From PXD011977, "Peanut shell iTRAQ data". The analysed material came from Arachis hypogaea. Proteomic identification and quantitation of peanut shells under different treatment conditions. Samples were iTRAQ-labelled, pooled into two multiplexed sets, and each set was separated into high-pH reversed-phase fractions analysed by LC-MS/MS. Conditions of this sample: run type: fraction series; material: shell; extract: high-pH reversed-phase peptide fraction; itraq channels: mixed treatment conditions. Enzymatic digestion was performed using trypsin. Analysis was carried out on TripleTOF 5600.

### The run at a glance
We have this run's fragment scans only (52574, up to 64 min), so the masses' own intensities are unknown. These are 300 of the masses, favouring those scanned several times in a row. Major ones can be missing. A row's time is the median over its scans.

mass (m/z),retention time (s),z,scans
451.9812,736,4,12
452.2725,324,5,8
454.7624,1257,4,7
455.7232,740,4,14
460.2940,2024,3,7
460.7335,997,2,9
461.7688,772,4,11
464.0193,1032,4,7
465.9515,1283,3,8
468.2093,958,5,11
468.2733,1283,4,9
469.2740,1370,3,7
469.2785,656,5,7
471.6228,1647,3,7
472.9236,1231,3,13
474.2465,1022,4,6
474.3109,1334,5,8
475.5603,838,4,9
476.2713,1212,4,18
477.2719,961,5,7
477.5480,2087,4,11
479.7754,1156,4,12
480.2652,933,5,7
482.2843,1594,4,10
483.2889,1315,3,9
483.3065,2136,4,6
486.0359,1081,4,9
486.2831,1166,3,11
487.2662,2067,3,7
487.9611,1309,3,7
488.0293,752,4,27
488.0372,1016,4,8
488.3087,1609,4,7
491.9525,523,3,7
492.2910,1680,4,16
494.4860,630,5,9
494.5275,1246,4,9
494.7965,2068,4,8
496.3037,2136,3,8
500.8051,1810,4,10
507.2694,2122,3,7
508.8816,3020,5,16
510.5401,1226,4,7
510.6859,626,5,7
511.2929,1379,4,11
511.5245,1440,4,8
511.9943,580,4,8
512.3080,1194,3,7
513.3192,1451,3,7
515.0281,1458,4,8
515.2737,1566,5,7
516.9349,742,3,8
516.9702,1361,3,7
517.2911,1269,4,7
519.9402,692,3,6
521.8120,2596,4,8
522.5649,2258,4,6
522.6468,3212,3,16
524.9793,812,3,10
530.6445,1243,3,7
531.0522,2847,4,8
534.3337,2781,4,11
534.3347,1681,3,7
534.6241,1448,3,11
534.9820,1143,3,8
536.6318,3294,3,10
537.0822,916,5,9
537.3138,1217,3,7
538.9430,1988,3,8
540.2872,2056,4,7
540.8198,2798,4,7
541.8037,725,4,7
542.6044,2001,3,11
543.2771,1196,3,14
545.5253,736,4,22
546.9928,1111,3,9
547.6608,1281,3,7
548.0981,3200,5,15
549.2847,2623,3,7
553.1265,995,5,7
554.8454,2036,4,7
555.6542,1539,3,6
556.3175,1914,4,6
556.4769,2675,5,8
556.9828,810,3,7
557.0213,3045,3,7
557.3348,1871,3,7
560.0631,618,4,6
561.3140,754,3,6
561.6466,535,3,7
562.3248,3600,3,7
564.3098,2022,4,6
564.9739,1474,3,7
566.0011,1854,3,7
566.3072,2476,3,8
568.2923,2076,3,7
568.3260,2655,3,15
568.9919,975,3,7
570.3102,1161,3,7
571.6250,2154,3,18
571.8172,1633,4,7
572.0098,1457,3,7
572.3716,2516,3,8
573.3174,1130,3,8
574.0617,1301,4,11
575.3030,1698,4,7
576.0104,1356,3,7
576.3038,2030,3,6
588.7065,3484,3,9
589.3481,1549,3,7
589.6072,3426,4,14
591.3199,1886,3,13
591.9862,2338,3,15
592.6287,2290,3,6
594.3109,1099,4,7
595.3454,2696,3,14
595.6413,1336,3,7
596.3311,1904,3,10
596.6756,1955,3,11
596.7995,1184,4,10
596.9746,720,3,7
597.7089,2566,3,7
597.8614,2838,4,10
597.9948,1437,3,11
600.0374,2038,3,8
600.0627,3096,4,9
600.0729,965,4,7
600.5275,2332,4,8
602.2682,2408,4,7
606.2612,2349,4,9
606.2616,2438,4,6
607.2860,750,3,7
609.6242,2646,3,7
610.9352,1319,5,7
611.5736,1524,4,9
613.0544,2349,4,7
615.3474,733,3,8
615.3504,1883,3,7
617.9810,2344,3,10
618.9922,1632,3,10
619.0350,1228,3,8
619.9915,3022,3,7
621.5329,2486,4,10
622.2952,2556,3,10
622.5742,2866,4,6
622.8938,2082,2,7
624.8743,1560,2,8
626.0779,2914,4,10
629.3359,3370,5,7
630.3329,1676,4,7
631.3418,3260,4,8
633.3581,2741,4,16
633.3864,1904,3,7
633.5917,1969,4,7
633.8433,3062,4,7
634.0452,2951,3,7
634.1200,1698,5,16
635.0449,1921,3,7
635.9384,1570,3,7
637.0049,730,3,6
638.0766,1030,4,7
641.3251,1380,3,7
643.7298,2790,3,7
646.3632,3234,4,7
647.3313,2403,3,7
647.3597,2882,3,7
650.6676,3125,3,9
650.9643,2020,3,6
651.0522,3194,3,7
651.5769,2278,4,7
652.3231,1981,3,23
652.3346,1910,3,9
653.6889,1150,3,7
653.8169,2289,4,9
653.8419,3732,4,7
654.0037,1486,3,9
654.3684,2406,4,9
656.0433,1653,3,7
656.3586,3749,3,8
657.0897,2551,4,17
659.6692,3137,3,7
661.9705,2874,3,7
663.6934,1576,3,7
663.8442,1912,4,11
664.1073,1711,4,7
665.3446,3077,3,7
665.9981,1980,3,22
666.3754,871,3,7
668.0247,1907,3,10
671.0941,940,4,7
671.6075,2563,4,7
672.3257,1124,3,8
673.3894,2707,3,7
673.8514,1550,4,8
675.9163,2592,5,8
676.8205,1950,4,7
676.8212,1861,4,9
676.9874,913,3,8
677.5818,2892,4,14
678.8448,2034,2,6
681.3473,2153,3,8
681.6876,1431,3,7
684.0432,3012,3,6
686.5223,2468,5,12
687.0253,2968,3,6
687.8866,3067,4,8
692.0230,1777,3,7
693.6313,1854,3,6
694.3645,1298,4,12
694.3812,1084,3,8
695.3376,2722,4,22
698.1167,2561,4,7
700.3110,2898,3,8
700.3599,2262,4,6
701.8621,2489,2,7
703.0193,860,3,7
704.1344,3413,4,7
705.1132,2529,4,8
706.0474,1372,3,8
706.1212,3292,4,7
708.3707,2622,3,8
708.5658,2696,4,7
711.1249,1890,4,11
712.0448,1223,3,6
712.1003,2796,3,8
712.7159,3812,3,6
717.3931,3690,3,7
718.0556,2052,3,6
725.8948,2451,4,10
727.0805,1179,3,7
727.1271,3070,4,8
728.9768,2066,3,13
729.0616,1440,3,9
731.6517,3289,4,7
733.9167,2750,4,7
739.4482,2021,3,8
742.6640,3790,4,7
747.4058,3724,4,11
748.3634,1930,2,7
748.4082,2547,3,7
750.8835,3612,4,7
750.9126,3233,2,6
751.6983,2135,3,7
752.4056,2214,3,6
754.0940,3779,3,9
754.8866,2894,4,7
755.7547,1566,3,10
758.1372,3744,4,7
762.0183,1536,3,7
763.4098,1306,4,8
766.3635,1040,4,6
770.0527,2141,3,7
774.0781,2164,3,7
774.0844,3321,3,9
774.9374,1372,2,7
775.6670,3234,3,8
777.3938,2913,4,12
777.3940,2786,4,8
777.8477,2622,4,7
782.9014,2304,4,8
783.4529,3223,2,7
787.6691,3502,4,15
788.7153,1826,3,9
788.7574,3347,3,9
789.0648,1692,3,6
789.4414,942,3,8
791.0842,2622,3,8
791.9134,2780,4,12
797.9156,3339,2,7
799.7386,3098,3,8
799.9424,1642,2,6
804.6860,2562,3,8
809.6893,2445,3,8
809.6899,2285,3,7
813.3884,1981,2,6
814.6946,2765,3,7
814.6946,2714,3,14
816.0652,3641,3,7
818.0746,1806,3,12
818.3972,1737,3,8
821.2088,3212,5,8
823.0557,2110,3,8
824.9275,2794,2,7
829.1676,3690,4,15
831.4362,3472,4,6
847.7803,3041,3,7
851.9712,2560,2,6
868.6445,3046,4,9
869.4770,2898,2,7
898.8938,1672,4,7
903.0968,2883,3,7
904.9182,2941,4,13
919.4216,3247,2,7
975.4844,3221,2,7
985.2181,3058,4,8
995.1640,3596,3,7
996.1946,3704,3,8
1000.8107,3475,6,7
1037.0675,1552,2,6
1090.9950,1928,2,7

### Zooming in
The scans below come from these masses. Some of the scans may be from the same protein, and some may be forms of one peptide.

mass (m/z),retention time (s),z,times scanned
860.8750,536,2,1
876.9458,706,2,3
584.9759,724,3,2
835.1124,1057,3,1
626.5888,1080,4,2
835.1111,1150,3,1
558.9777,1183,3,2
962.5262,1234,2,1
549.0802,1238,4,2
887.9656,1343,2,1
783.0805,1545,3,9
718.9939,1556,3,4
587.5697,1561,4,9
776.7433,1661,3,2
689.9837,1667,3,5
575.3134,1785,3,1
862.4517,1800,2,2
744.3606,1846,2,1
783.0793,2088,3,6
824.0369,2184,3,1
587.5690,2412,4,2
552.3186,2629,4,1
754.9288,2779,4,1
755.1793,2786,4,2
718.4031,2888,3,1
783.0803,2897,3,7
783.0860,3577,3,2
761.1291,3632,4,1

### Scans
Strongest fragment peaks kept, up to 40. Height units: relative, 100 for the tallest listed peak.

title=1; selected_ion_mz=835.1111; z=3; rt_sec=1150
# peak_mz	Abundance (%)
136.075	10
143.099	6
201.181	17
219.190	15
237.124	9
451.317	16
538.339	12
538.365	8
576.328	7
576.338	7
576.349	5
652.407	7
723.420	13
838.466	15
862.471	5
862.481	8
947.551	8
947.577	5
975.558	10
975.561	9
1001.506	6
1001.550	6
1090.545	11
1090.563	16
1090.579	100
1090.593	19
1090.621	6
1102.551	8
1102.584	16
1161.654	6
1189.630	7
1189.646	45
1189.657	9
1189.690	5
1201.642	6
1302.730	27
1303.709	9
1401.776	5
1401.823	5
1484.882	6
Fragment assignments: Y immonium = 136.075, y1 = 451.317, b2 = 576.338, y4 = 723.420, y5 = 838.466, b5 = 862.471, a6 = 947.551, b6 = 975.558, y6 = 1001.506, b7 = 1090.579, y7 = 1102.584, a8 = 1161.654, b8 = 1189.646, y8 = 1201.642, b9 = 1302.730, b10 = 1401.823
Peptide: [iTRAQ8plex]-RN[Deamidated]GQTLN[Deamidated]VLVTYDANSK[iTRAQ8plex], fairly confident, 90% / [iTRAQ8plex]-R[Deamidated]NGQTLN[Deamidated]VLVTYDANSK[iTRAQ8plex], doubtful, 5%
Protein: a variant or close relative of Legume lectin domain-containing protein (Ahy_A09g041438, A0A445BCR7)

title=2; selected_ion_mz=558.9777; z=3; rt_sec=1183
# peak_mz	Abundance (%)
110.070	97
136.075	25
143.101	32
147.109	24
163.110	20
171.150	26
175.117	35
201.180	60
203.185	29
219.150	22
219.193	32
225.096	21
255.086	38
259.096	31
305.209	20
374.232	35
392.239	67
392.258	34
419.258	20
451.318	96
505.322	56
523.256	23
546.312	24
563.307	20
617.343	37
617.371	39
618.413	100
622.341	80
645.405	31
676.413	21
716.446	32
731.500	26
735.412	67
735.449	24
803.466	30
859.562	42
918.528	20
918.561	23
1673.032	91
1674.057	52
Fragment assignments: H immonium = 110.070, y1 = 175.117, cleaved tag = 305.209, b1 = 392.239, y4 = 523.256, b3 = 546.312, b4 = 617.343, y6 = 735.412
Peptide: [iTRAQ8plex]-SPGAVSHLVSNFR, confident, 99%
Protein: AP-4 complex subunit epsilon (Ahy_Scaffold1g107287, A0A444WV44)

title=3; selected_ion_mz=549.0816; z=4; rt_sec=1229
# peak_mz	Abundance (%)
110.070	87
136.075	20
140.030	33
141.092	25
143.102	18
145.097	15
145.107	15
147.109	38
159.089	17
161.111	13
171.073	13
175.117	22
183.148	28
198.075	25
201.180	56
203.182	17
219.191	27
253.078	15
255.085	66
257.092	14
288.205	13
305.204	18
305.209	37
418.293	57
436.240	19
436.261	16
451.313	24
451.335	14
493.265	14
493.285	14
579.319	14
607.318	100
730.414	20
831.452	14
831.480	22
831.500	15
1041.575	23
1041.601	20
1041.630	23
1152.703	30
Fragment assignments: y1 = 175.117, y2 = 288.205, b1 = 436.261, b2 = 493.265, a3 = 579.319, b3 = 607.318, y7 = 730.414, y8 = 831.480, y10 = 1041.601, b5 = 1152.703
Peptide: [iTRAQ8plex]-MGNIK[iTRAQ8plex]PLTGSQGIIR, confident, 99%
Protein: Peroxidase (Ahy_B07g087267, A0A444YBL7)

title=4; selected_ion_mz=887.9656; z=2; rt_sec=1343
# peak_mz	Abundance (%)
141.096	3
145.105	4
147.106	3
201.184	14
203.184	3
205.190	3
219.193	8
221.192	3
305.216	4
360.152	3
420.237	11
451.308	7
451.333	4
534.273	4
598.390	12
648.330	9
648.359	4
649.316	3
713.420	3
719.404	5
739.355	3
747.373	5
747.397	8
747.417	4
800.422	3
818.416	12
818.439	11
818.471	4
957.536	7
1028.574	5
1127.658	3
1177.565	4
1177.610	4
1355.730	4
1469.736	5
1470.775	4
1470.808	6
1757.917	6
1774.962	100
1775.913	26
Fragment assignments: cleaved tag = 305.216, b1 = 420.237, b2 = 534.273, y2 = 598.390, b3 = 648.330, y3 = 713.420, a4 = 719.404, b4 = 747.397, b5-18 = 800.422, b5 = 818.439, y5 = 957.536, y6 = 1028.574, y7 = 1127.658, b8 = 1177.565, y9 = 1355.730, p = 1774.962
Peptide: [iTRAQ8plex]-DNNVAPFDFK[iTRAQ8plex], confident, 99%
Protein: a variant or close relative of Peroxidase (Ahy_B07g087267, A0A444YBL7)

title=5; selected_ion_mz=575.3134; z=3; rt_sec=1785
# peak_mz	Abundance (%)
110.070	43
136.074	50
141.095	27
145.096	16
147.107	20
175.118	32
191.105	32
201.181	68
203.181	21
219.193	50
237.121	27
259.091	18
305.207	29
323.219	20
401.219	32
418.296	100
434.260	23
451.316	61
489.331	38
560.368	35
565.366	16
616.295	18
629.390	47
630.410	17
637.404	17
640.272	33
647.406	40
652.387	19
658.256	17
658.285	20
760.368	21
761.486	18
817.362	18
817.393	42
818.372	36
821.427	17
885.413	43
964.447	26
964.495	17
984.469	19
Fragment assignments: y1 = 175.118, y3 = 401.219, b1 = 418.296, b2 = 489.331, b3 = 560.368, y5 = 616.295, b4-18 = 629.390, b4 = 647.406, y7 = 760.368, y8 = 817.393, y9 = 964.447
Peptide: [iTRAQ8plex]-LAASLFGGSSQPER, confident, 99%
Protein: AP-4 complex subunit epsilon (Ahy_Scaffold1g107287, A0A444WV44)

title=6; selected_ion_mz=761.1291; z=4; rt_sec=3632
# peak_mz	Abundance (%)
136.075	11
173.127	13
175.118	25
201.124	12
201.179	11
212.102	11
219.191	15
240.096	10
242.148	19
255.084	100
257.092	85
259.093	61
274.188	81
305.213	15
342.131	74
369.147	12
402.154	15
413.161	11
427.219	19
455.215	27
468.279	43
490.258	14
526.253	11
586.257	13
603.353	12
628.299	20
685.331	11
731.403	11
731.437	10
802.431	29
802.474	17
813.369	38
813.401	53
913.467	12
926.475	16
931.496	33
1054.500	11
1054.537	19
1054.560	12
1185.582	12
Fragment assignments: Y immonium = 136.075, y1 = 175.118, y2 = 274.188, cleaved tag = 305.213, b1 = 468.279, y4 = 490.258, y5 = 603.353, b2 = 628.299, b3 = 685.331, y6 = 731.403, y7 = 802.431, b4 = 813.401, y8-18 = 913.467, b5 = 926.475, y8 = 931.496, b6 = 1054.537, b7 = 1185.582
Peptide: [iTRAQ8plex]-YC[Carbamidomethyl]GQLQMIQEQISNLEAQITDVR, confident, 99%
Protein: Keratin, type I cytoskeletal 9 (KRT9, P35527, Homo sapiens) (or a close relative), a common contaminant

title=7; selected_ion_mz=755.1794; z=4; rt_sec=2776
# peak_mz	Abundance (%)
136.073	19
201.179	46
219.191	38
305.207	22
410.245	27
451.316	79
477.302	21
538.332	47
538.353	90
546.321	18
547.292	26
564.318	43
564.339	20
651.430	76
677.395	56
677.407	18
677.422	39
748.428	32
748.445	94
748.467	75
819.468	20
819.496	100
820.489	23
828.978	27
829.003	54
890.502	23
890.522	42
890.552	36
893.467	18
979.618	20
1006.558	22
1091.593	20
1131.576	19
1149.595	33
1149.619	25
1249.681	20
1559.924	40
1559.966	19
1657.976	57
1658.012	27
Fragment assignments: y1 = 451.316, b2 = 477.302, y7-17^2 = 538.332, y2 = 538.353, b3-18 = 546.321, b3 = 564.339, y3 = 651.430, b4 = 677.407, b5 = 748.445, b6 = 819.496, y13-17^2 = 820.489, y13^2 = 829.003, b7 = 890.522, y6 = 979.618, b9 = 1091.593, b10-17 = 1131.576, y12 = 1559.924
Peptide: [iTRAQ8plex]-TASLAAANSGVLPPPTATLSQLISK[iTRAQ8plex] as its M+1 isotope, tentative, 40% / [iTRAQ8plex]-TASLAAAN[Deamidated]SGVLPPPTATLSQLISK[iTRAQ8plex], doubtful, 35% / anything else, doubtful, 25%
Protein: Peroxidase (Ahy_B07g087267, A0A444YBL7), if the peptide is right

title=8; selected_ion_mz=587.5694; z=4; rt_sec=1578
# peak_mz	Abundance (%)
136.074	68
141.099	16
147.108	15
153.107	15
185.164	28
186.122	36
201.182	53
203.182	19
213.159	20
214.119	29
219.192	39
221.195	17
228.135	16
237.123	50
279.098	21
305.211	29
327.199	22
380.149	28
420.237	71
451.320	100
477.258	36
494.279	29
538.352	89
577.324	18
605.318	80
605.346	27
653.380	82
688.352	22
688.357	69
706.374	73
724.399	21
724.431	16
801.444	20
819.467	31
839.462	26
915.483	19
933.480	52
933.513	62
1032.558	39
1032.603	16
Fragment assignments: Y immonium = 136.074, int VL-28 = 185.164, int NV-28 = 186.122, int VL = 213.159, int NV = 214.119, int LN = 228.135, int YD = 279.098, cleaved tag = 305.211, b1 = 420.237, y1 = 451.320, b2 = 477.258, y2 = 538.352, a3 = 577.324, b3 = 605.318, y3 = 653.380, b4-18 = 688.357, b4 = 706.374, b5-18 = 801.444, b5 = 819.467, b6-18 = 915.483, b6 = 933.480, b7 = 1032.558
Peptide: [iTRAQ8plex]-N[Deamidated]GQTLNVLVTYDAN[Deamidated]SK[iTRAQ8plex], leaning, 80% / [iTRAQ8plex]-N[Deamidated]GQTLNVLVTYDANSK[iTRAQ8plex] as its M+1 isotope, doubtful, 15% / [iTRAQ8plex]-DGQTLNVLVTYDANSK[iTRAQ8plex] as its M+1 isotope, doubtful, 5%
Protein: a variant or close relative of Legume lectin domain-containing protein (Ahy_A09g041438, A0A445BCR7)

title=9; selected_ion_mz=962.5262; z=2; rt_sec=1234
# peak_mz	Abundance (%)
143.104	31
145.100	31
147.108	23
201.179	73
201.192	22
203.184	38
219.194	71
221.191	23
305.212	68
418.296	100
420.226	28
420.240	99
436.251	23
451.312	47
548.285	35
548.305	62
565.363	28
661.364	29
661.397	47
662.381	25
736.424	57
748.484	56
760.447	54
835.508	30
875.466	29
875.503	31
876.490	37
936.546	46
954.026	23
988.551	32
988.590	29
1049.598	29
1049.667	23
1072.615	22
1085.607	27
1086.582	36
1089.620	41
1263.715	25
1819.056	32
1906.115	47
Fragment assignments: cleaved tag = 305.212, b1 = 420.240, y1 = 451.312, b2 = 548.305, y2 = 565.363, y3-18 = 661.397, y3-17 = 662.381, y4 = 736.424, b4 = 760.447, y5 = 835.508, b5 = 875.466, y6 = 936.546, p-17^2 = 954.026, b6 = 988.551, b7 = 1089.620, y9 = 1263.715
Peptide: [iTRAQ8plex]-DQIVDLTVGNNK[iTRAQ8plex], confident, 99%
Protein: Keratin, type I cytoskeletal 9 (KRT9, P35527, Homo sapiens) (or a close relative), a common contaminant

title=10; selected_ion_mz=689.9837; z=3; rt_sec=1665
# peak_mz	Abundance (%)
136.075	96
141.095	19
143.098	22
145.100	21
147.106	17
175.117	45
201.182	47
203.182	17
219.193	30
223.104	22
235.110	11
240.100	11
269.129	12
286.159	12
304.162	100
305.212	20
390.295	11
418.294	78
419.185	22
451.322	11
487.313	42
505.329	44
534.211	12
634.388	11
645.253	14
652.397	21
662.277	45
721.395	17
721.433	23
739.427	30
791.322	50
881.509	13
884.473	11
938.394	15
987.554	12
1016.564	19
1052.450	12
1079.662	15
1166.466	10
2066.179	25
Fragment assignments: Y immonium = 136.075, y1 = 175.117, int SF = 235.110, y2 = 304.162, cleaved tag = 305.212, a1 = 390.295, b1 = 418.294, y3 = 419.185, b2-18 = 487.313, b2 = 505.329, y4 = 534.211, b3-18 = 634.388, y5-17 = 645.253, b3 = 652.397, y5 = 662.277, b4-18 = 721.433, b4 = 739.427, y6 = 791.322, b5-18 = 884.473, y7 = 938.394, y9 = 1166.466
Peptide: [iTRAQ8plex]-LSFSYNNFEQDDER, confident, 99%
Protein: Legume lectin domain-containing protein (Ahy_A09g041438, A0A445BCR7)

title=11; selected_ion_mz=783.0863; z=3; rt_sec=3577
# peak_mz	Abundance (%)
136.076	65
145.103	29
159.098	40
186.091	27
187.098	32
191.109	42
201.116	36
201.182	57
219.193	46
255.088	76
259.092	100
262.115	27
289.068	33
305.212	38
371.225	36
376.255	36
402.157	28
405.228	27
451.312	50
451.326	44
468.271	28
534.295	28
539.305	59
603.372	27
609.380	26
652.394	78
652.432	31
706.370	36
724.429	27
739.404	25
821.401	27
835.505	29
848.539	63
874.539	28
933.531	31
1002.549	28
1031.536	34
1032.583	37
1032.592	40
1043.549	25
Fragment assignments: none made
Peptide: no reliable match

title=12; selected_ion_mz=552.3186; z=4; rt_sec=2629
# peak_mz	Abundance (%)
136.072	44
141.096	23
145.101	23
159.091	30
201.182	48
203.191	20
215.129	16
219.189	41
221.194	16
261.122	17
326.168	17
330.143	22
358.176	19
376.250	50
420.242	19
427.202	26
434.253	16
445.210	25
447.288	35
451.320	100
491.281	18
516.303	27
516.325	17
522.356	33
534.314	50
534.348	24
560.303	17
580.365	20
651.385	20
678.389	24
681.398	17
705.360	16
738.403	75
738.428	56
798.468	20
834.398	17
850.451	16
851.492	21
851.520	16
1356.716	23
Fragment assignments: int PY = 261.122, int PPY = 358.176, b1 = 376.250, int PPYS = 445.210, b2 = 447.288, y1 = 451.320, y6-17^2 = 491.281, b3-18 = 516.303, y2 = 522.356, b3 = 534.314, y9^2 = 678.389, b4 = 681.398, int PPYSLF = 705.360, b5 = 738.403, y4 = 798.468, b6 = 851.492
Peptide: [iTRAQ8plex]-AASFGIPPYSLFEAK[iTRAQ8plex], confident, 99%
Protein: SUMO-activating enzyme subunit (Ahy_B08g089835, A0A444XYY5)

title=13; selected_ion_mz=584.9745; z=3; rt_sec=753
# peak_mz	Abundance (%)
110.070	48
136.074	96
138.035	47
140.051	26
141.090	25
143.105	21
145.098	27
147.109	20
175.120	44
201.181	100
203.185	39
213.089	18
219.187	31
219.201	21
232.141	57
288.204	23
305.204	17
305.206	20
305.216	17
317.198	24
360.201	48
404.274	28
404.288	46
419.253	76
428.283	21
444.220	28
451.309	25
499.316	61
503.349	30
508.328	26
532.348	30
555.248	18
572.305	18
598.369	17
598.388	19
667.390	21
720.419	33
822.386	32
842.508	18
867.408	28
Fragment assignments: Y immonium = 136.074, y1 = 175.120, cleaved tag = 305.216, y3 = 360.201, b1 = 419.253, b2 = 532.348, y5-17 = 555.248, y7 = 822.386, b5-18 = 842.508
Peptide: [iTRAQ8plex]-NLQVTASYPDGQR, fairly confident, 90%
Protein: a variant or close relative of Legume lectin domain-containing protein (Ahy_A09g041438, A0A445BCR7)

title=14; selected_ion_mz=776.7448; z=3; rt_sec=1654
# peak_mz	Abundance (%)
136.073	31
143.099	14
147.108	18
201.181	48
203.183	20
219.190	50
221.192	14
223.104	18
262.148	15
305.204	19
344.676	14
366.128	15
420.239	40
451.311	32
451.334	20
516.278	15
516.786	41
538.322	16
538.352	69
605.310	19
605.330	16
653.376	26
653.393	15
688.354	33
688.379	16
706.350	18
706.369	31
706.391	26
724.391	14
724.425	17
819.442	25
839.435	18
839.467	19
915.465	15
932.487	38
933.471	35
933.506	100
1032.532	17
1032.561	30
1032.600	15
Fragment assignments: none made
Peptide: no confident match

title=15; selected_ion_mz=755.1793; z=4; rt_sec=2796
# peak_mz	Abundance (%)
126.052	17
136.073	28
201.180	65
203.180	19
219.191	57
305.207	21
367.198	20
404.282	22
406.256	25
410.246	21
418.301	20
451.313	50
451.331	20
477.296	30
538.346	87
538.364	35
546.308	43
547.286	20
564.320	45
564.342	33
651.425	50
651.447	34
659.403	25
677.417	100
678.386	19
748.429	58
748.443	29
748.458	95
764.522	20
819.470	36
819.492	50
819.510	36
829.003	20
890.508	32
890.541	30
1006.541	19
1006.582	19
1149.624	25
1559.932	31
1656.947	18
Fragment assignments: int PPTA = 367.198, b1 = 406.256, y1 = 451.313, b2 = 477.296, y2 = 538.346, b3-18 = 546.308, b3 = 564.320, y3 = 651.425, b4-18 = 659.403, b4 = 677.417, b5 = 748.458, y4 = 764.522, b6 = 819.492, y13^2 = 829.003, b7 = 890.541, y12 = 1559.932
Peptide: [iTRAQ8plex]-TASLAAANSGVLPPPTATLSQLISK[iTRAQ8plex] as its M+1 isotope, tentative, 50% / [iTRAQ8plex]-TASLAAAN[Deamidated]SGVLPPPTATLSQLISK[iTRAQ8plex], doubtful, 30% / anything else, doubtful, 20%
Protein: Peroxidase (Ahy_B07g087267, A0A444YBL7), if the peptide is right

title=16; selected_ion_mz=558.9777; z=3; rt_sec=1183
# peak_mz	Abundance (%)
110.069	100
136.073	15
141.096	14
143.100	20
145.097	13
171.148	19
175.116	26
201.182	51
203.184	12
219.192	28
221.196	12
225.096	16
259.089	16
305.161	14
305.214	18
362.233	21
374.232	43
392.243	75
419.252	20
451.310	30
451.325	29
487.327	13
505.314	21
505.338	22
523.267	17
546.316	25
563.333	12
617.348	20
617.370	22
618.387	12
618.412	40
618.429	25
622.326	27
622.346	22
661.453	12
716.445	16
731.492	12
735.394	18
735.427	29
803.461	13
The same precursor as scan 2 and at about the same time. The peaks in common include that scan's b1, b3, b4, y1, y4 and y6.
Fragment assignments: H immonium = 110.069, y1 = 175.116, y2-17 = 305.161, b1 = 392.243, y4 = 523.267, b3 = 546.316, b4 = 617.348, y5 = 622.326, y6 = 735.427, b6 = 803.461
Peptide: [iTRAQ8plex]-SPGAVSHLVSNFR, confident, 99%
Protein: AP-4 complex subunit epsilon (Ahy_Scaffold1g107287, A0A444WV44)

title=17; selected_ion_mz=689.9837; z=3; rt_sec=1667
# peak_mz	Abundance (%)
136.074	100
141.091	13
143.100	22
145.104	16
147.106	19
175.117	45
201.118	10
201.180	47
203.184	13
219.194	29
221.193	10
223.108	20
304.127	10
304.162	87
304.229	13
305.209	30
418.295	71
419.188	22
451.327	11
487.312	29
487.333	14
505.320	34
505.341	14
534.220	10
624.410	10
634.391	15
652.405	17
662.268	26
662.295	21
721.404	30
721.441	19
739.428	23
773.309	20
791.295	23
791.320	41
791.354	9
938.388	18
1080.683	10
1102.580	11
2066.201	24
The same precursor as scan 10 and at about the same time. Recurring here: that scan's b4, y1, y2, y3, y4, y5, y6 and y7.
Fragment assignments: Y immonium = 136.074, y1 = 175.117, y2 = 304.162, b1 = 418.295, y3 = 419.188, b2-18 = 487.312, b2 = 505.320, y4 = 534.220, a3 = 624.410, b3-18 = 634.391, b3 = 652.405, y5 = 662.268, b4-18 = 721.404, b4 = 739.428, y6-18 = 773.309, y6 = 791.320, y7 = 938.388
Peptide: [iTRAQ8plex]-LSFSYNNFEQDDER, confident, 99%
Protein: Legume lectin domain-containing protein (Ahy_A09g041438, A0A445BCR7)

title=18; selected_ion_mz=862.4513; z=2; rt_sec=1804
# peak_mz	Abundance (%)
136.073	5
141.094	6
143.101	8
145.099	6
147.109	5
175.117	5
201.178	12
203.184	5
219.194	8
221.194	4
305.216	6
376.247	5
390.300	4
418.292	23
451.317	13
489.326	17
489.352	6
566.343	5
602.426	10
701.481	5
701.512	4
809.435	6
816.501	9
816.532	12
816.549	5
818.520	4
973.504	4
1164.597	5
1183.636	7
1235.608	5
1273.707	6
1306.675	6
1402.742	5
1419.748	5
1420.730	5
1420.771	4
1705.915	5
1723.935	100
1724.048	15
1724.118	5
The same neutral mass as scan 5, at another charge and at about the same time. Shared peaks include scan 5's b1, b2 and y1.
Fragment assignments: y1 = 175.117, a1 = 390.300, b1 = 418.292, b2 = 489.326, y12 = 1235.608, b11-17 = 1306.675, b12-18 = 1402.742, b12 = 1420.771
Peptide: [iTRAQ8plex]-LAASLFGGSSQPER, fairly confident, 90%
Protein: AP-4 complex subunit epsilon (Ahy_Scaffold1g107287, A0A444WV44)

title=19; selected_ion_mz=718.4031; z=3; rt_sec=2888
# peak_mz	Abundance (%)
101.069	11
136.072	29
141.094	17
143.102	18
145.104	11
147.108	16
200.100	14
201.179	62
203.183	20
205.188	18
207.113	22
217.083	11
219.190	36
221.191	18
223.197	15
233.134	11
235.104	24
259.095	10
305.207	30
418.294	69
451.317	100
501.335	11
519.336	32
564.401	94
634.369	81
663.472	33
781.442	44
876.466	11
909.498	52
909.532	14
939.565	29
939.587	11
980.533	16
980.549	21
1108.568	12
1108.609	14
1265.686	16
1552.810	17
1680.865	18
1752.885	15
Fragment assignments: int TN[Deamidated] = 217.083, b1 = 418.294, y1 = 451.317, b2-18 = 501.335, b2 = 519.336, y2 = 564.401, b3 = 634.369, y3 = 663.472, b4 = 781.442, b5 = 909.498, b6 = 980.533, b7 = 1108.609
Peptide: [iTRAQ8plex]-LTN[Deamidated]FQAQFSFVIK[iTRAQ8plex] as its M+1 isotope, fairly confident, 90%
Protein: Legume lectin domain-containing protein (Ahy_A09g041438, A0A445BCR7)

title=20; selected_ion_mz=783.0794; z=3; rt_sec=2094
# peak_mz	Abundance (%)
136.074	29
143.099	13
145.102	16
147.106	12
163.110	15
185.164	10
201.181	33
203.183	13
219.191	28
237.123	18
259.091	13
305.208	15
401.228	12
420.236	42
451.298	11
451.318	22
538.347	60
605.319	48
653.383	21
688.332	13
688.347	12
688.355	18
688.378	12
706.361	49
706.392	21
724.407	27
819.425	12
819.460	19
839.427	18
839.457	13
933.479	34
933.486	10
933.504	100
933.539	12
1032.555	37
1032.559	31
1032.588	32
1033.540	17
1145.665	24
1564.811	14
Relative to scan 1, this peptide measures about 156.10 Da lighter. Shared peaks include scan 1's y1. Shifted by that mass: that scan's b2 to 420.236 (b1 here), b5 to 706.361 (b4 here), b6 to 819.460 (b5 here).
Fragment assignments: Y immonium = 136.074, b1 = 420.236, y1 = 451.318, y2 = 538.347, b3 = 605.319, y3 = 653.383, b4-18 = 688.355, b4 = 706.361, y4-18 = 706.392, y4 = 724.407, b5 = 819.460, y5 = 839.427, b6 = 933.486, b7 = 1032.559, b8 = 1145.665
Peptide: [iTRAQ8plex]-N[Deamidated]GQTLNVLVTYDAN[Deamidated]SK[iTRAQ8plex], confident, 98%
Protein: a variant or close relative of Legume lectin domain-containing protein (Ahy_A09g041438, A0A445BCR7)

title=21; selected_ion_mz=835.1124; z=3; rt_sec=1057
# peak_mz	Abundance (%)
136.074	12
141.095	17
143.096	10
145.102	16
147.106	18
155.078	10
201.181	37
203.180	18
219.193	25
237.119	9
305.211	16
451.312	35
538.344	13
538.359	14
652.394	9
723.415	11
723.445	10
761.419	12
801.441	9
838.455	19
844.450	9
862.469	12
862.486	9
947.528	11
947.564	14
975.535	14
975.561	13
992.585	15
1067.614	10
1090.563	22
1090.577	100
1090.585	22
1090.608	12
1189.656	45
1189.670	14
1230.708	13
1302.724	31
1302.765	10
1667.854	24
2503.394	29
Same precursor as scan 1, but 2 min earlier. Shared peaks include scan 1's b5, b6, b7, b8, b9, y1 and y5.
Fragment assignments: Y immonium = 136.074, cleaved tag = 305.211, y1 = 451.312, y2 = 538.344, y3 = 652.394, b4 = 761.419, y5 = 838.455, b5-18 = 844.450, b5 = 862.469, b6 = 975.561, b7 = 1090.577, b8 = 1189.656, b9 = 1302.724
Peptide: [iTRAQ8plex]-RN[Deamidated]GQTLN[Deamidated]VLVTYDANSK[iTRAQ8plex], leaning, 65% / [iTRAQ8plex]-R[Deamidated]NGQTLN[Deamidated]VLVTYDANSK[iTRAQ8plex], doubtful, 25% / [iTRAQ8plex]-RNGQ[Deamidated]TLN[Deamidated]VLVTYDANSK[iTRAQ8plex], doubtful, 5%
Protein: a variant or close relative of Legume lectin domain-containing protein (Ahy_A09g041438, A0A445BCR7)

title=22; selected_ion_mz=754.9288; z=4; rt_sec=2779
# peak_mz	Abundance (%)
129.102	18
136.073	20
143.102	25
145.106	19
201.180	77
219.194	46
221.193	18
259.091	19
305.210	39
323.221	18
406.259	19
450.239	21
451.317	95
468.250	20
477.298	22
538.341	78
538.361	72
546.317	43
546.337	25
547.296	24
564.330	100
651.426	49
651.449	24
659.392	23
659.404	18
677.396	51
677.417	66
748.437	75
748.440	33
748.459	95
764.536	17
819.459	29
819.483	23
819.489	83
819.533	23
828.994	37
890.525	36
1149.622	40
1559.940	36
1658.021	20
Fragment assignments: cleaved tag = 305.210, b1 = 406.259, y1 = 451.317, b2 = 477.298, y2 = 538.341, b3-18 = 546.317, b3 = 564.330, y3 = 651.426, b4-18 = 659.404, b4 = 677.417, b5 = 748.459, b6 = 819.489, y13^2 = 828.994, b7 = 890.525, y12 = 1559.940
Peptide: [iTRAQ8plex]-TASLAAANSGVLPPPTATLSQLISK[iTRAQ8plex], confident, 99%
Protein: Peroxidase (Ahy_B07g087267, A0A444YBL7)

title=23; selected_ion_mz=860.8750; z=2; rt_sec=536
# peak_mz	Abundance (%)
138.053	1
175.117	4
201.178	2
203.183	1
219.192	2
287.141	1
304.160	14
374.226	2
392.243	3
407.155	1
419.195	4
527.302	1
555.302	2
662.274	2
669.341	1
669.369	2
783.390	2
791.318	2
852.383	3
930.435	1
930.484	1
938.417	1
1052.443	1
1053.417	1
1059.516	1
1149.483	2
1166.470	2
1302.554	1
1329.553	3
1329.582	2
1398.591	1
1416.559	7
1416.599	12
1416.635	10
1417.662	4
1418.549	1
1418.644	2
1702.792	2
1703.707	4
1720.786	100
Against scan 10, this peptide measures about 347.19 Da lighter. The peaks in common include that scan's y1, y2, y3, y5, y6 and y9. Moved by the same mass: that scan's b4 to 392.243 (b1 here).
Fragment assignments: y1 = 175.117, y2 = 304.160, b1 = 392.243, y3 = 419.195, b2 = 555.302, y5 = 662.274, b3 = 669.341, b4 = 783.390, y6 = 791.318, p-17^2 = 852.383, y8 = 1052.443, b6 = 1059.516, y9 = 1166.470, y10 = 1329.553
Peptide: [iTRAQ8plex]-SYNNFEQDDER, confident, 99%
Protein: Legume lectin domain-containing protein (Ahy_A09g041438, A0A445BCR7)

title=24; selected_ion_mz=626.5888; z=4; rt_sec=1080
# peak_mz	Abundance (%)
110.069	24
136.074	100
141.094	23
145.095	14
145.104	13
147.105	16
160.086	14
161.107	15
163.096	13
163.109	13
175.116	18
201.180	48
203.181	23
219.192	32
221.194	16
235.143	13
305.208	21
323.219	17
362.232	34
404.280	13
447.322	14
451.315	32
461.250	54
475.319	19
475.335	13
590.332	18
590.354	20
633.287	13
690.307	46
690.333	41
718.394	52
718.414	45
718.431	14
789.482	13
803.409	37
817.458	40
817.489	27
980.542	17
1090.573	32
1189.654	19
Fragment assignments: none made
Peptide: not identified

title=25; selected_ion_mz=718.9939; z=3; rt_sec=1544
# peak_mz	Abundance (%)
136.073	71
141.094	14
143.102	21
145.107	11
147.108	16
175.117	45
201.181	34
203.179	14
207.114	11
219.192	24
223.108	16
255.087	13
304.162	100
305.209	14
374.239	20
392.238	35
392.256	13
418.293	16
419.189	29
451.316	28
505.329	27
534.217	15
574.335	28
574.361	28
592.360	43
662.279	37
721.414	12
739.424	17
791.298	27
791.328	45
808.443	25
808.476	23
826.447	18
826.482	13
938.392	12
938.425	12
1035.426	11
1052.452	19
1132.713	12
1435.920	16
Against scan 10, the neutral mass is about 87.03 Da heavier. Recurring here: that scan's y1, y2, y3, y4, y5, y6 and y7. Moved by the same mass: scan 10's b1 to 505.329 (b2 here), b2 to 592.360 (b3 here), b3 to 739.424 (b4 here), b4 to 826.447 (b5 here).
Fragment assignments: Y immonium = 136.073, y1 = 175.117, y2 = 304.162, b1 = 392.238, y3 = 419.189, b2 = 505.329, y4 = 534.217, b3-18 = 574.361, b3 = 592.360, y5 = 662.279, b4-18 = 721.414, b4 = 739.424, y6 = 791.328, b5-18 = 808.443, b5 = 826.447, y7 = 938.392
Peptide: [iTRAQ8plex]-SLSFSYNNFEQDDER, confident, 99%
Protein: Legume lectin domain-containing protein (Ahy_A09g041438, A0A445BCR7)

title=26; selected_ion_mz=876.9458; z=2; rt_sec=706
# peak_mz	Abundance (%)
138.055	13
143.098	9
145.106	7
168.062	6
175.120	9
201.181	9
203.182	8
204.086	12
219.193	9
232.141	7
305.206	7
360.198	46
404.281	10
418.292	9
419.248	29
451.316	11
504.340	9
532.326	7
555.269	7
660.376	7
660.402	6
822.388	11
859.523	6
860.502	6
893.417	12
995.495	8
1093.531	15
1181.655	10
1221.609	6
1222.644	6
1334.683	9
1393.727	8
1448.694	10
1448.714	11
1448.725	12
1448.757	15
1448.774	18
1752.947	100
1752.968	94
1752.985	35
The same neutral mass as scan 13, in a different charge state. Shared peaks include that scan's b1, y1, y3 and y7.
Fragment assignments: y1 = 175.120, y3 = 360.198, b1 = 419.248, a2 = 504.340, b3 = 660.402, y7 = 822.388, b5 = 860.502, y8 = 893.417, y10 = 1093.531, b8 = 1181.655, y11 = 1221.609, y12 = 1334.683, b10 = 1393.727
Peptide: [iTRAQ8plex]-NLQVTASYPDGQR, confident, 99%
Protein: a variant or close relative of Legume lectin domain-containing protein (Ahy_A09g041438, A0A445BCR7)

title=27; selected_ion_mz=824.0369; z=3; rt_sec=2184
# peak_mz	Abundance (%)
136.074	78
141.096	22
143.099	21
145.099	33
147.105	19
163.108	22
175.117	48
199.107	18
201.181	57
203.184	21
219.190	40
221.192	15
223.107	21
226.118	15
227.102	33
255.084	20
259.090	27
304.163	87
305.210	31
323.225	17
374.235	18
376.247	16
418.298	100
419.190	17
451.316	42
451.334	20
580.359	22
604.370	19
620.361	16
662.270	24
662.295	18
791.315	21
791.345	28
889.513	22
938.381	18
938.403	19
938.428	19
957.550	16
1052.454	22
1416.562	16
Compared with scan 25, this peptide measures about 315.13 Da heavier. The peaks in common include that scan's y1, y2, y3, y5, y6 and y7.
Fragment assignments: Y immonium = 136.074, y1 = 175.117, y2 = 304.163, cleaved tag = 305.210, y3 = 419.190, b3 = 620.361, y5 = 662.270, y6 = 791.315, y7 = 938.381, y11 = 1416.562
Peptide: [iTRAQ8plex]-SLDSLSFSYNNFEQDDER, fairly confident, 90%
Protein: Legume lectin domain-containing protein (Ahy_A09g041438, A0A445BCR7)

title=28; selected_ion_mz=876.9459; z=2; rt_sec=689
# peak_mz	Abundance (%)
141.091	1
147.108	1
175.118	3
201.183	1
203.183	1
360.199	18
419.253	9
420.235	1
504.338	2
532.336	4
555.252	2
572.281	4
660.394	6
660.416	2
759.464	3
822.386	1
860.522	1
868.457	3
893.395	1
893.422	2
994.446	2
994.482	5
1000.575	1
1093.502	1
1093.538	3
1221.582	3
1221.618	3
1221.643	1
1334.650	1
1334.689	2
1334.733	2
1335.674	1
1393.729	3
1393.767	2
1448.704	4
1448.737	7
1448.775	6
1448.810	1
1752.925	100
The same precursor as scan 26 and at about the same time. Shared peaks include that scan's b10, y1, y3, y7, y8, y10, y11 and y12.
Fragment assignments: y1 = 175.118, y3 = 360.199, b1 = 419.253, a2 = 504.338, b2 = 532.336, y5-17 = 555.252, y5 = 572.281, b3 = 660.394, b4 = 759.464, y7 = 822.386, b5 = 860.522, p-17^2 = 868.457, y8 = 893.422, y9 = 994.446, b7-18 = 1000.575, y10 = 1093.538, y11 = 1221.582, y12 = 1334.689, b10 = 1393.729, p = 1752.925
Peptide: [iTRAQ8plex]-NLQVTASYPDGQR, confident, 99%
Protein: a variant or close relative of Legume lectin domain-containing protein (Ahy_A09g041438, A0A445BCR7)

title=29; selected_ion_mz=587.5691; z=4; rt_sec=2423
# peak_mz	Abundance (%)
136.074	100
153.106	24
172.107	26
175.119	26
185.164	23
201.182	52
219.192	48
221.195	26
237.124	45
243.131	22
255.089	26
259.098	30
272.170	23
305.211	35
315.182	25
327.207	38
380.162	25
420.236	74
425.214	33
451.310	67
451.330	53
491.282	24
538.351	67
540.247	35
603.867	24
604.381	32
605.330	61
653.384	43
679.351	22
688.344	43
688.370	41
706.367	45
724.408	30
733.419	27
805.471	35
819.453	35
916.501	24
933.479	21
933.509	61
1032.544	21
Same neutral mass as scan 20, in a different charge state, but 5 min later. The peaks in common include scan 20's b3, b4, b5, b7, y1, y2, y3 and y4.
Fragment assignments: Y immonium = 136.074, cleaved tag = 305.211, b1 = 420.236, y1 = 451.310, y2 = 538.351, b3 = 605.330, y3 = 653.384, b4-18 = 688.344, b4 = 706.367, y4 = 724.408, b5 = 819.453, b6 = 933.509, b7 = 1032.544
Peptide: [iTRAQ8plex]-N[Deamidated]GQTLNVLVTYDAN[Deamidated]SK[iTRAQ8plex], fairly confident, 90%
Protein: a variant or close relative of Legume lectin domain-containing protein (Ahy_A09g041438, A0A445BCR7)

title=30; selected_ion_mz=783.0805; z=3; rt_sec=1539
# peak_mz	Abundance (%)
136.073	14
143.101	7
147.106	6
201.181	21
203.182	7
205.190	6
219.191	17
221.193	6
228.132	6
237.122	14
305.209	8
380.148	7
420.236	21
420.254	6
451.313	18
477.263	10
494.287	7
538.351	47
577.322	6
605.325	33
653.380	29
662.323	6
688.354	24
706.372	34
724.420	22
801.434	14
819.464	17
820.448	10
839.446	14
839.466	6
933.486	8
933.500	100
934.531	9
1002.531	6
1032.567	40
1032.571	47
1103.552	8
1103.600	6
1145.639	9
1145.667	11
The same precursor as scan 20, but 9 min earlier. The peaks in common include that scan's b5, b6, b7, y1, y2, y3, y4 and y5.
Fragment assignments: Y immonium = 136.073, int TYD = 380.148, b1 = 420.236, y1 = 451.313, b2 = 477.263, y2 = 538.351, a3 = 577.322, b3 = 605.325, y3 = 653.380, b4-18 = 688.354, b4 = 706.372, y4 = 724.420, b5-18 = 801.434, b5 = 819.464, y5 = 839.446, b6 = 933.500, b7 = 1032.567, y7 = 1103.552, b8 = 1145.639
Peptide: [iTRAQ8plex]-N[Deamidated]GQTLNVLVTYDAN[Deamidated]SK[iTRAQ8plex], confident, 99%
Protein: a variant or close relative of Legume lectin domain-containing protein (Ahy_A09g041438, A0A445BCR7)

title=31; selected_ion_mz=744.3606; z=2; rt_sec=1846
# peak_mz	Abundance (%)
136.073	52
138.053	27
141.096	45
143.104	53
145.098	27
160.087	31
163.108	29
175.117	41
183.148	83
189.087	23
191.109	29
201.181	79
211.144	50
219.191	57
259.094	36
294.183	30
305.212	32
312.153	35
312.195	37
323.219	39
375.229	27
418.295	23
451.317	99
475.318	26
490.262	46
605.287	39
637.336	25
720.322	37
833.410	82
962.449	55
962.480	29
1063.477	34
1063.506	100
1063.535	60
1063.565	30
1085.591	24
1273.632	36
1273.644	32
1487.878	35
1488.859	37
Fragment assignments: y1 = 175.117, b3 = 312.153, y3 = 375.229, y4 = 490.262, y5 = 605.287, y6 = 720.322, y7 = 833.410, y8 = 962.449, y9 = 1063.477, y11 = 1273.632
Peptide: [Acetyl]-TAPLTELDDDTVR, confident, 99%
Protein: Uncharacterized protein (Ahy_A06g029933, A0A445CUM7)

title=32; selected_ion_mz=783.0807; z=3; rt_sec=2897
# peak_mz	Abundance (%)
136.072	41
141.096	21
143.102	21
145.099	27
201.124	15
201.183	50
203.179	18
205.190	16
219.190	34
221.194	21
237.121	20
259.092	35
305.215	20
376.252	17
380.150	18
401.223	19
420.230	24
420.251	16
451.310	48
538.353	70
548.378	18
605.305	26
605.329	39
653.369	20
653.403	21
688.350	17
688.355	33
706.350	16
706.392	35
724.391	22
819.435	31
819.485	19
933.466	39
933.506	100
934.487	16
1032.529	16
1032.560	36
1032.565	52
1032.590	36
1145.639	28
The same precursor as scan 30, but 23 min later. Recurring here: that scan's b3, b6, b7, b8, y1, y2 and y3.
Fragment assignments: int VT = 201.124, cleaved tag = 305.215, y5^2 = 420.230, y1 = 451.310, y2 = 538.353, b3 = 605.329, y3 = 653.369, b4-18 = 688.355, y4-18 = 706.392, b5 = 819.435, b6 = 933.506, b7 = 1032.565, b8 = 1145.639
Peptide: [iTRAQ8plex]-N[Deamidated]GQTLNVLVTYDAN[Deamidated]SK[iTRAQ8plex], fairly confident, 95%
Protein: a variant or close relative of Legume lectin domain-containing protein (Ahy_A09g041438, A0A445BCR7)

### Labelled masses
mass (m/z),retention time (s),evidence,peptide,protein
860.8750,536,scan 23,[iTRAQ8plex]-SYNNFEQDDER,Legume lectin domain-containing protein (A0A445BCR7)
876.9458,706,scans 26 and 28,[iTRAQ8plex]-NLQVTASYPDGQR,a variant or close relative of Legume lectin domain-containing protein (A0A445BCR7)
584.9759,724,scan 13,[iTRAQ8plex]-NLQVTASYPDGQR,a variant or close relative of Legume lectin domain-containing protein (A0A445BCR7)
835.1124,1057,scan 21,[iTRAQ8plex]-RN[Deamidated]GQTLN[Deamidated]VLVTYDANSK[iTRAQ8plex] (site uncertain),a variant or close relative of Legume lectin domain-containing protein (A0A445BCR7)
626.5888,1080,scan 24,unknown,-
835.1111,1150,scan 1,[iTRAQ8plex]-RN[Deamidated]GQTLN[Deamidated]VLVTYDANSK[iTRAQ8plex] (site uncertain),a variant or close relative of Legume lectin domain-containing protein (A0A445BCR7)
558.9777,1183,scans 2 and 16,[iTRAQ8plex]-SPGAVSHLVSNFR,AP-4 complex subunit epsilon (A0A444WV44)
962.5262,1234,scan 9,[iTRAQ8plex]-DQIVDLTVGNNK[iTRAQ8plex],"KRT9 of Homo sapiens (or a close relative), a contaminant"
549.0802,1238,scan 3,[iTRAQ8plex]-MGNIK[iTRAQ8plex]PLTGSQGIIR,Peroxidase (A0A444YBL7)
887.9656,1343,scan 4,[iTRAQ8plex]-DNNVAPFDFK[iTRAQ8plex],a variant or close relative of Peroxidase (A0A444YBL7)
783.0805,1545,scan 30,[iTRAQ8plex]-N[Deamidated]GQTLNVLVTYDAN[Deamidated]SK[iTRAQ8plex],a variant or close relative of Legume lectin domain-containing protein (A0A445BCR7)
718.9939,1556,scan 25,[iTRAQ8plex]-SLSFSYNNFEQDDER,Legume lectin domain-containing protein (A0A445BCR7)
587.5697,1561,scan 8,[iTRAQ8plex]-N[Deamidated]GQTLNVLVTYDAN[Deamidated]SK[iTRAQ8plex] (uncertain),a variant or close relative of Legume lectin domain-containing protein (A0A445BCR7)
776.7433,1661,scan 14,unknown,-
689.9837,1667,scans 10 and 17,[iTRAQ8plex]-LSFSYNNFEQDDER,Legume lectin domain-containing protein (A0A445BCR7)
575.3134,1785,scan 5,[iTRAQ8plex]-LAASLFGGSSQPER,AP-4 complex subunit epsilon (A0A444WV44)
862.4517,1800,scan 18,[iTRAQ8plex]-LAASLFGGSSQPER,AP-4 complex subunit epsilon (A0A444WV44)
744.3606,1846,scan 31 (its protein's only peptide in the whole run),[Acetyl]-TAPLTELDDDTVR,Uncharacterized protein (A0A445CUM7) (rests on one peptide)
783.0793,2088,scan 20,[iTRAQ8plex]-N[Deamidated]GQTLNVLVTYDAN[Deamidated]SK[iTRAQ8plex],a variant or close relative of Legume lectin domain-containing protein (A0A445BCR7)
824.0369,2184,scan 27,[iTRAQ8plex]-SLDSLSFSYNNFEQDDER,Legume lectin domain-containing protein (A0A445BCR7)
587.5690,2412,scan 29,[iTRAQ8plex]-N[Deamidated]GQTLNVLVTYDAN[Deamidated]SK[iTRAQ8plex],a variant or close relative of Legume lectin domain-containing protein (A0A445BCR7)
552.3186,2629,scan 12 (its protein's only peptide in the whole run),[iTRAQ8plex]-AASFGIPPYSLFEAK[iTRAQ8plex],SUMO-activating enzyme subunit (A0A444XYY5) (rests on one peptide)
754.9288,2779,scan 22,[iTRAQ8plex]-TASLAAANSGVLPPPTATLSQLISK[iTRAQ8plex],Peroxidase (A0A444YBL7)
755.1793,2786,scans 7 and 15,[iTRAQ8plex]-TASLAAANSGVLPPPTATLSQLISK[iTRAQ8plex] as its M+1 isotope (uncertain),"Peroxidase (A0A444YBL7), if the peptide is right"
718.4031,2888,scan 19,[iTRAQ8plex]-LTN[Deamidated]FQAQFSFVIK[iTRAQ8plex] as its M+1 isotope,Legume lectin domain-containing protein (A0A445BCR7)
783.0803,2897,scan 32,[iTRAQ8plex]-N[Deamidated]GQTLNVLVTYDAN[Deamidated]SK[iTRAQ8plex],a variant or close relative of Legume lectin domain-containing protein (A0A445BCR7)
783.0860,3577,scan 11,unknown,-
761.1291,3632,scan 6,[iTRAQ8plex]-YC[Carbamidomethyl]GQLQMIQEQISNLEAQITDVR,"KRT9 of Homo sapiens (or a close relative), a contaminant"

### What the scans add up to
- Scans 1, 8, 10, 13, 17, 19, 20, 21, 23, 25, 26, 27, 28, 29, 30 and 32: 8 peptides of Legume lectin domain-containing protein (Ahy_A09g041438, A0A445BCR7) or of its close relatives.
- Scans 2, 5, 16 and 18: 2 peptides of AP-4 complex subunit epsilon (Ahy_Scaffold1g107287, A0A444WV44). These scans cover residues 188-200 and 800-813 of its 973 residues.
- Scans 3, 4 and 22: 3 peptides of Peroxidase (Ahy_B07g087267, A0A444YBL7) or of its close relatives. Scans 7 and 15 may belong here too.
- Scans 6 and 9: 2 peptides of Keratin, type I cytoskeletal 9 (KRT9, P35527, Homo sapiens), a common contaminant. These scans cover residues 213-224 and 405-427 of its 623 residues.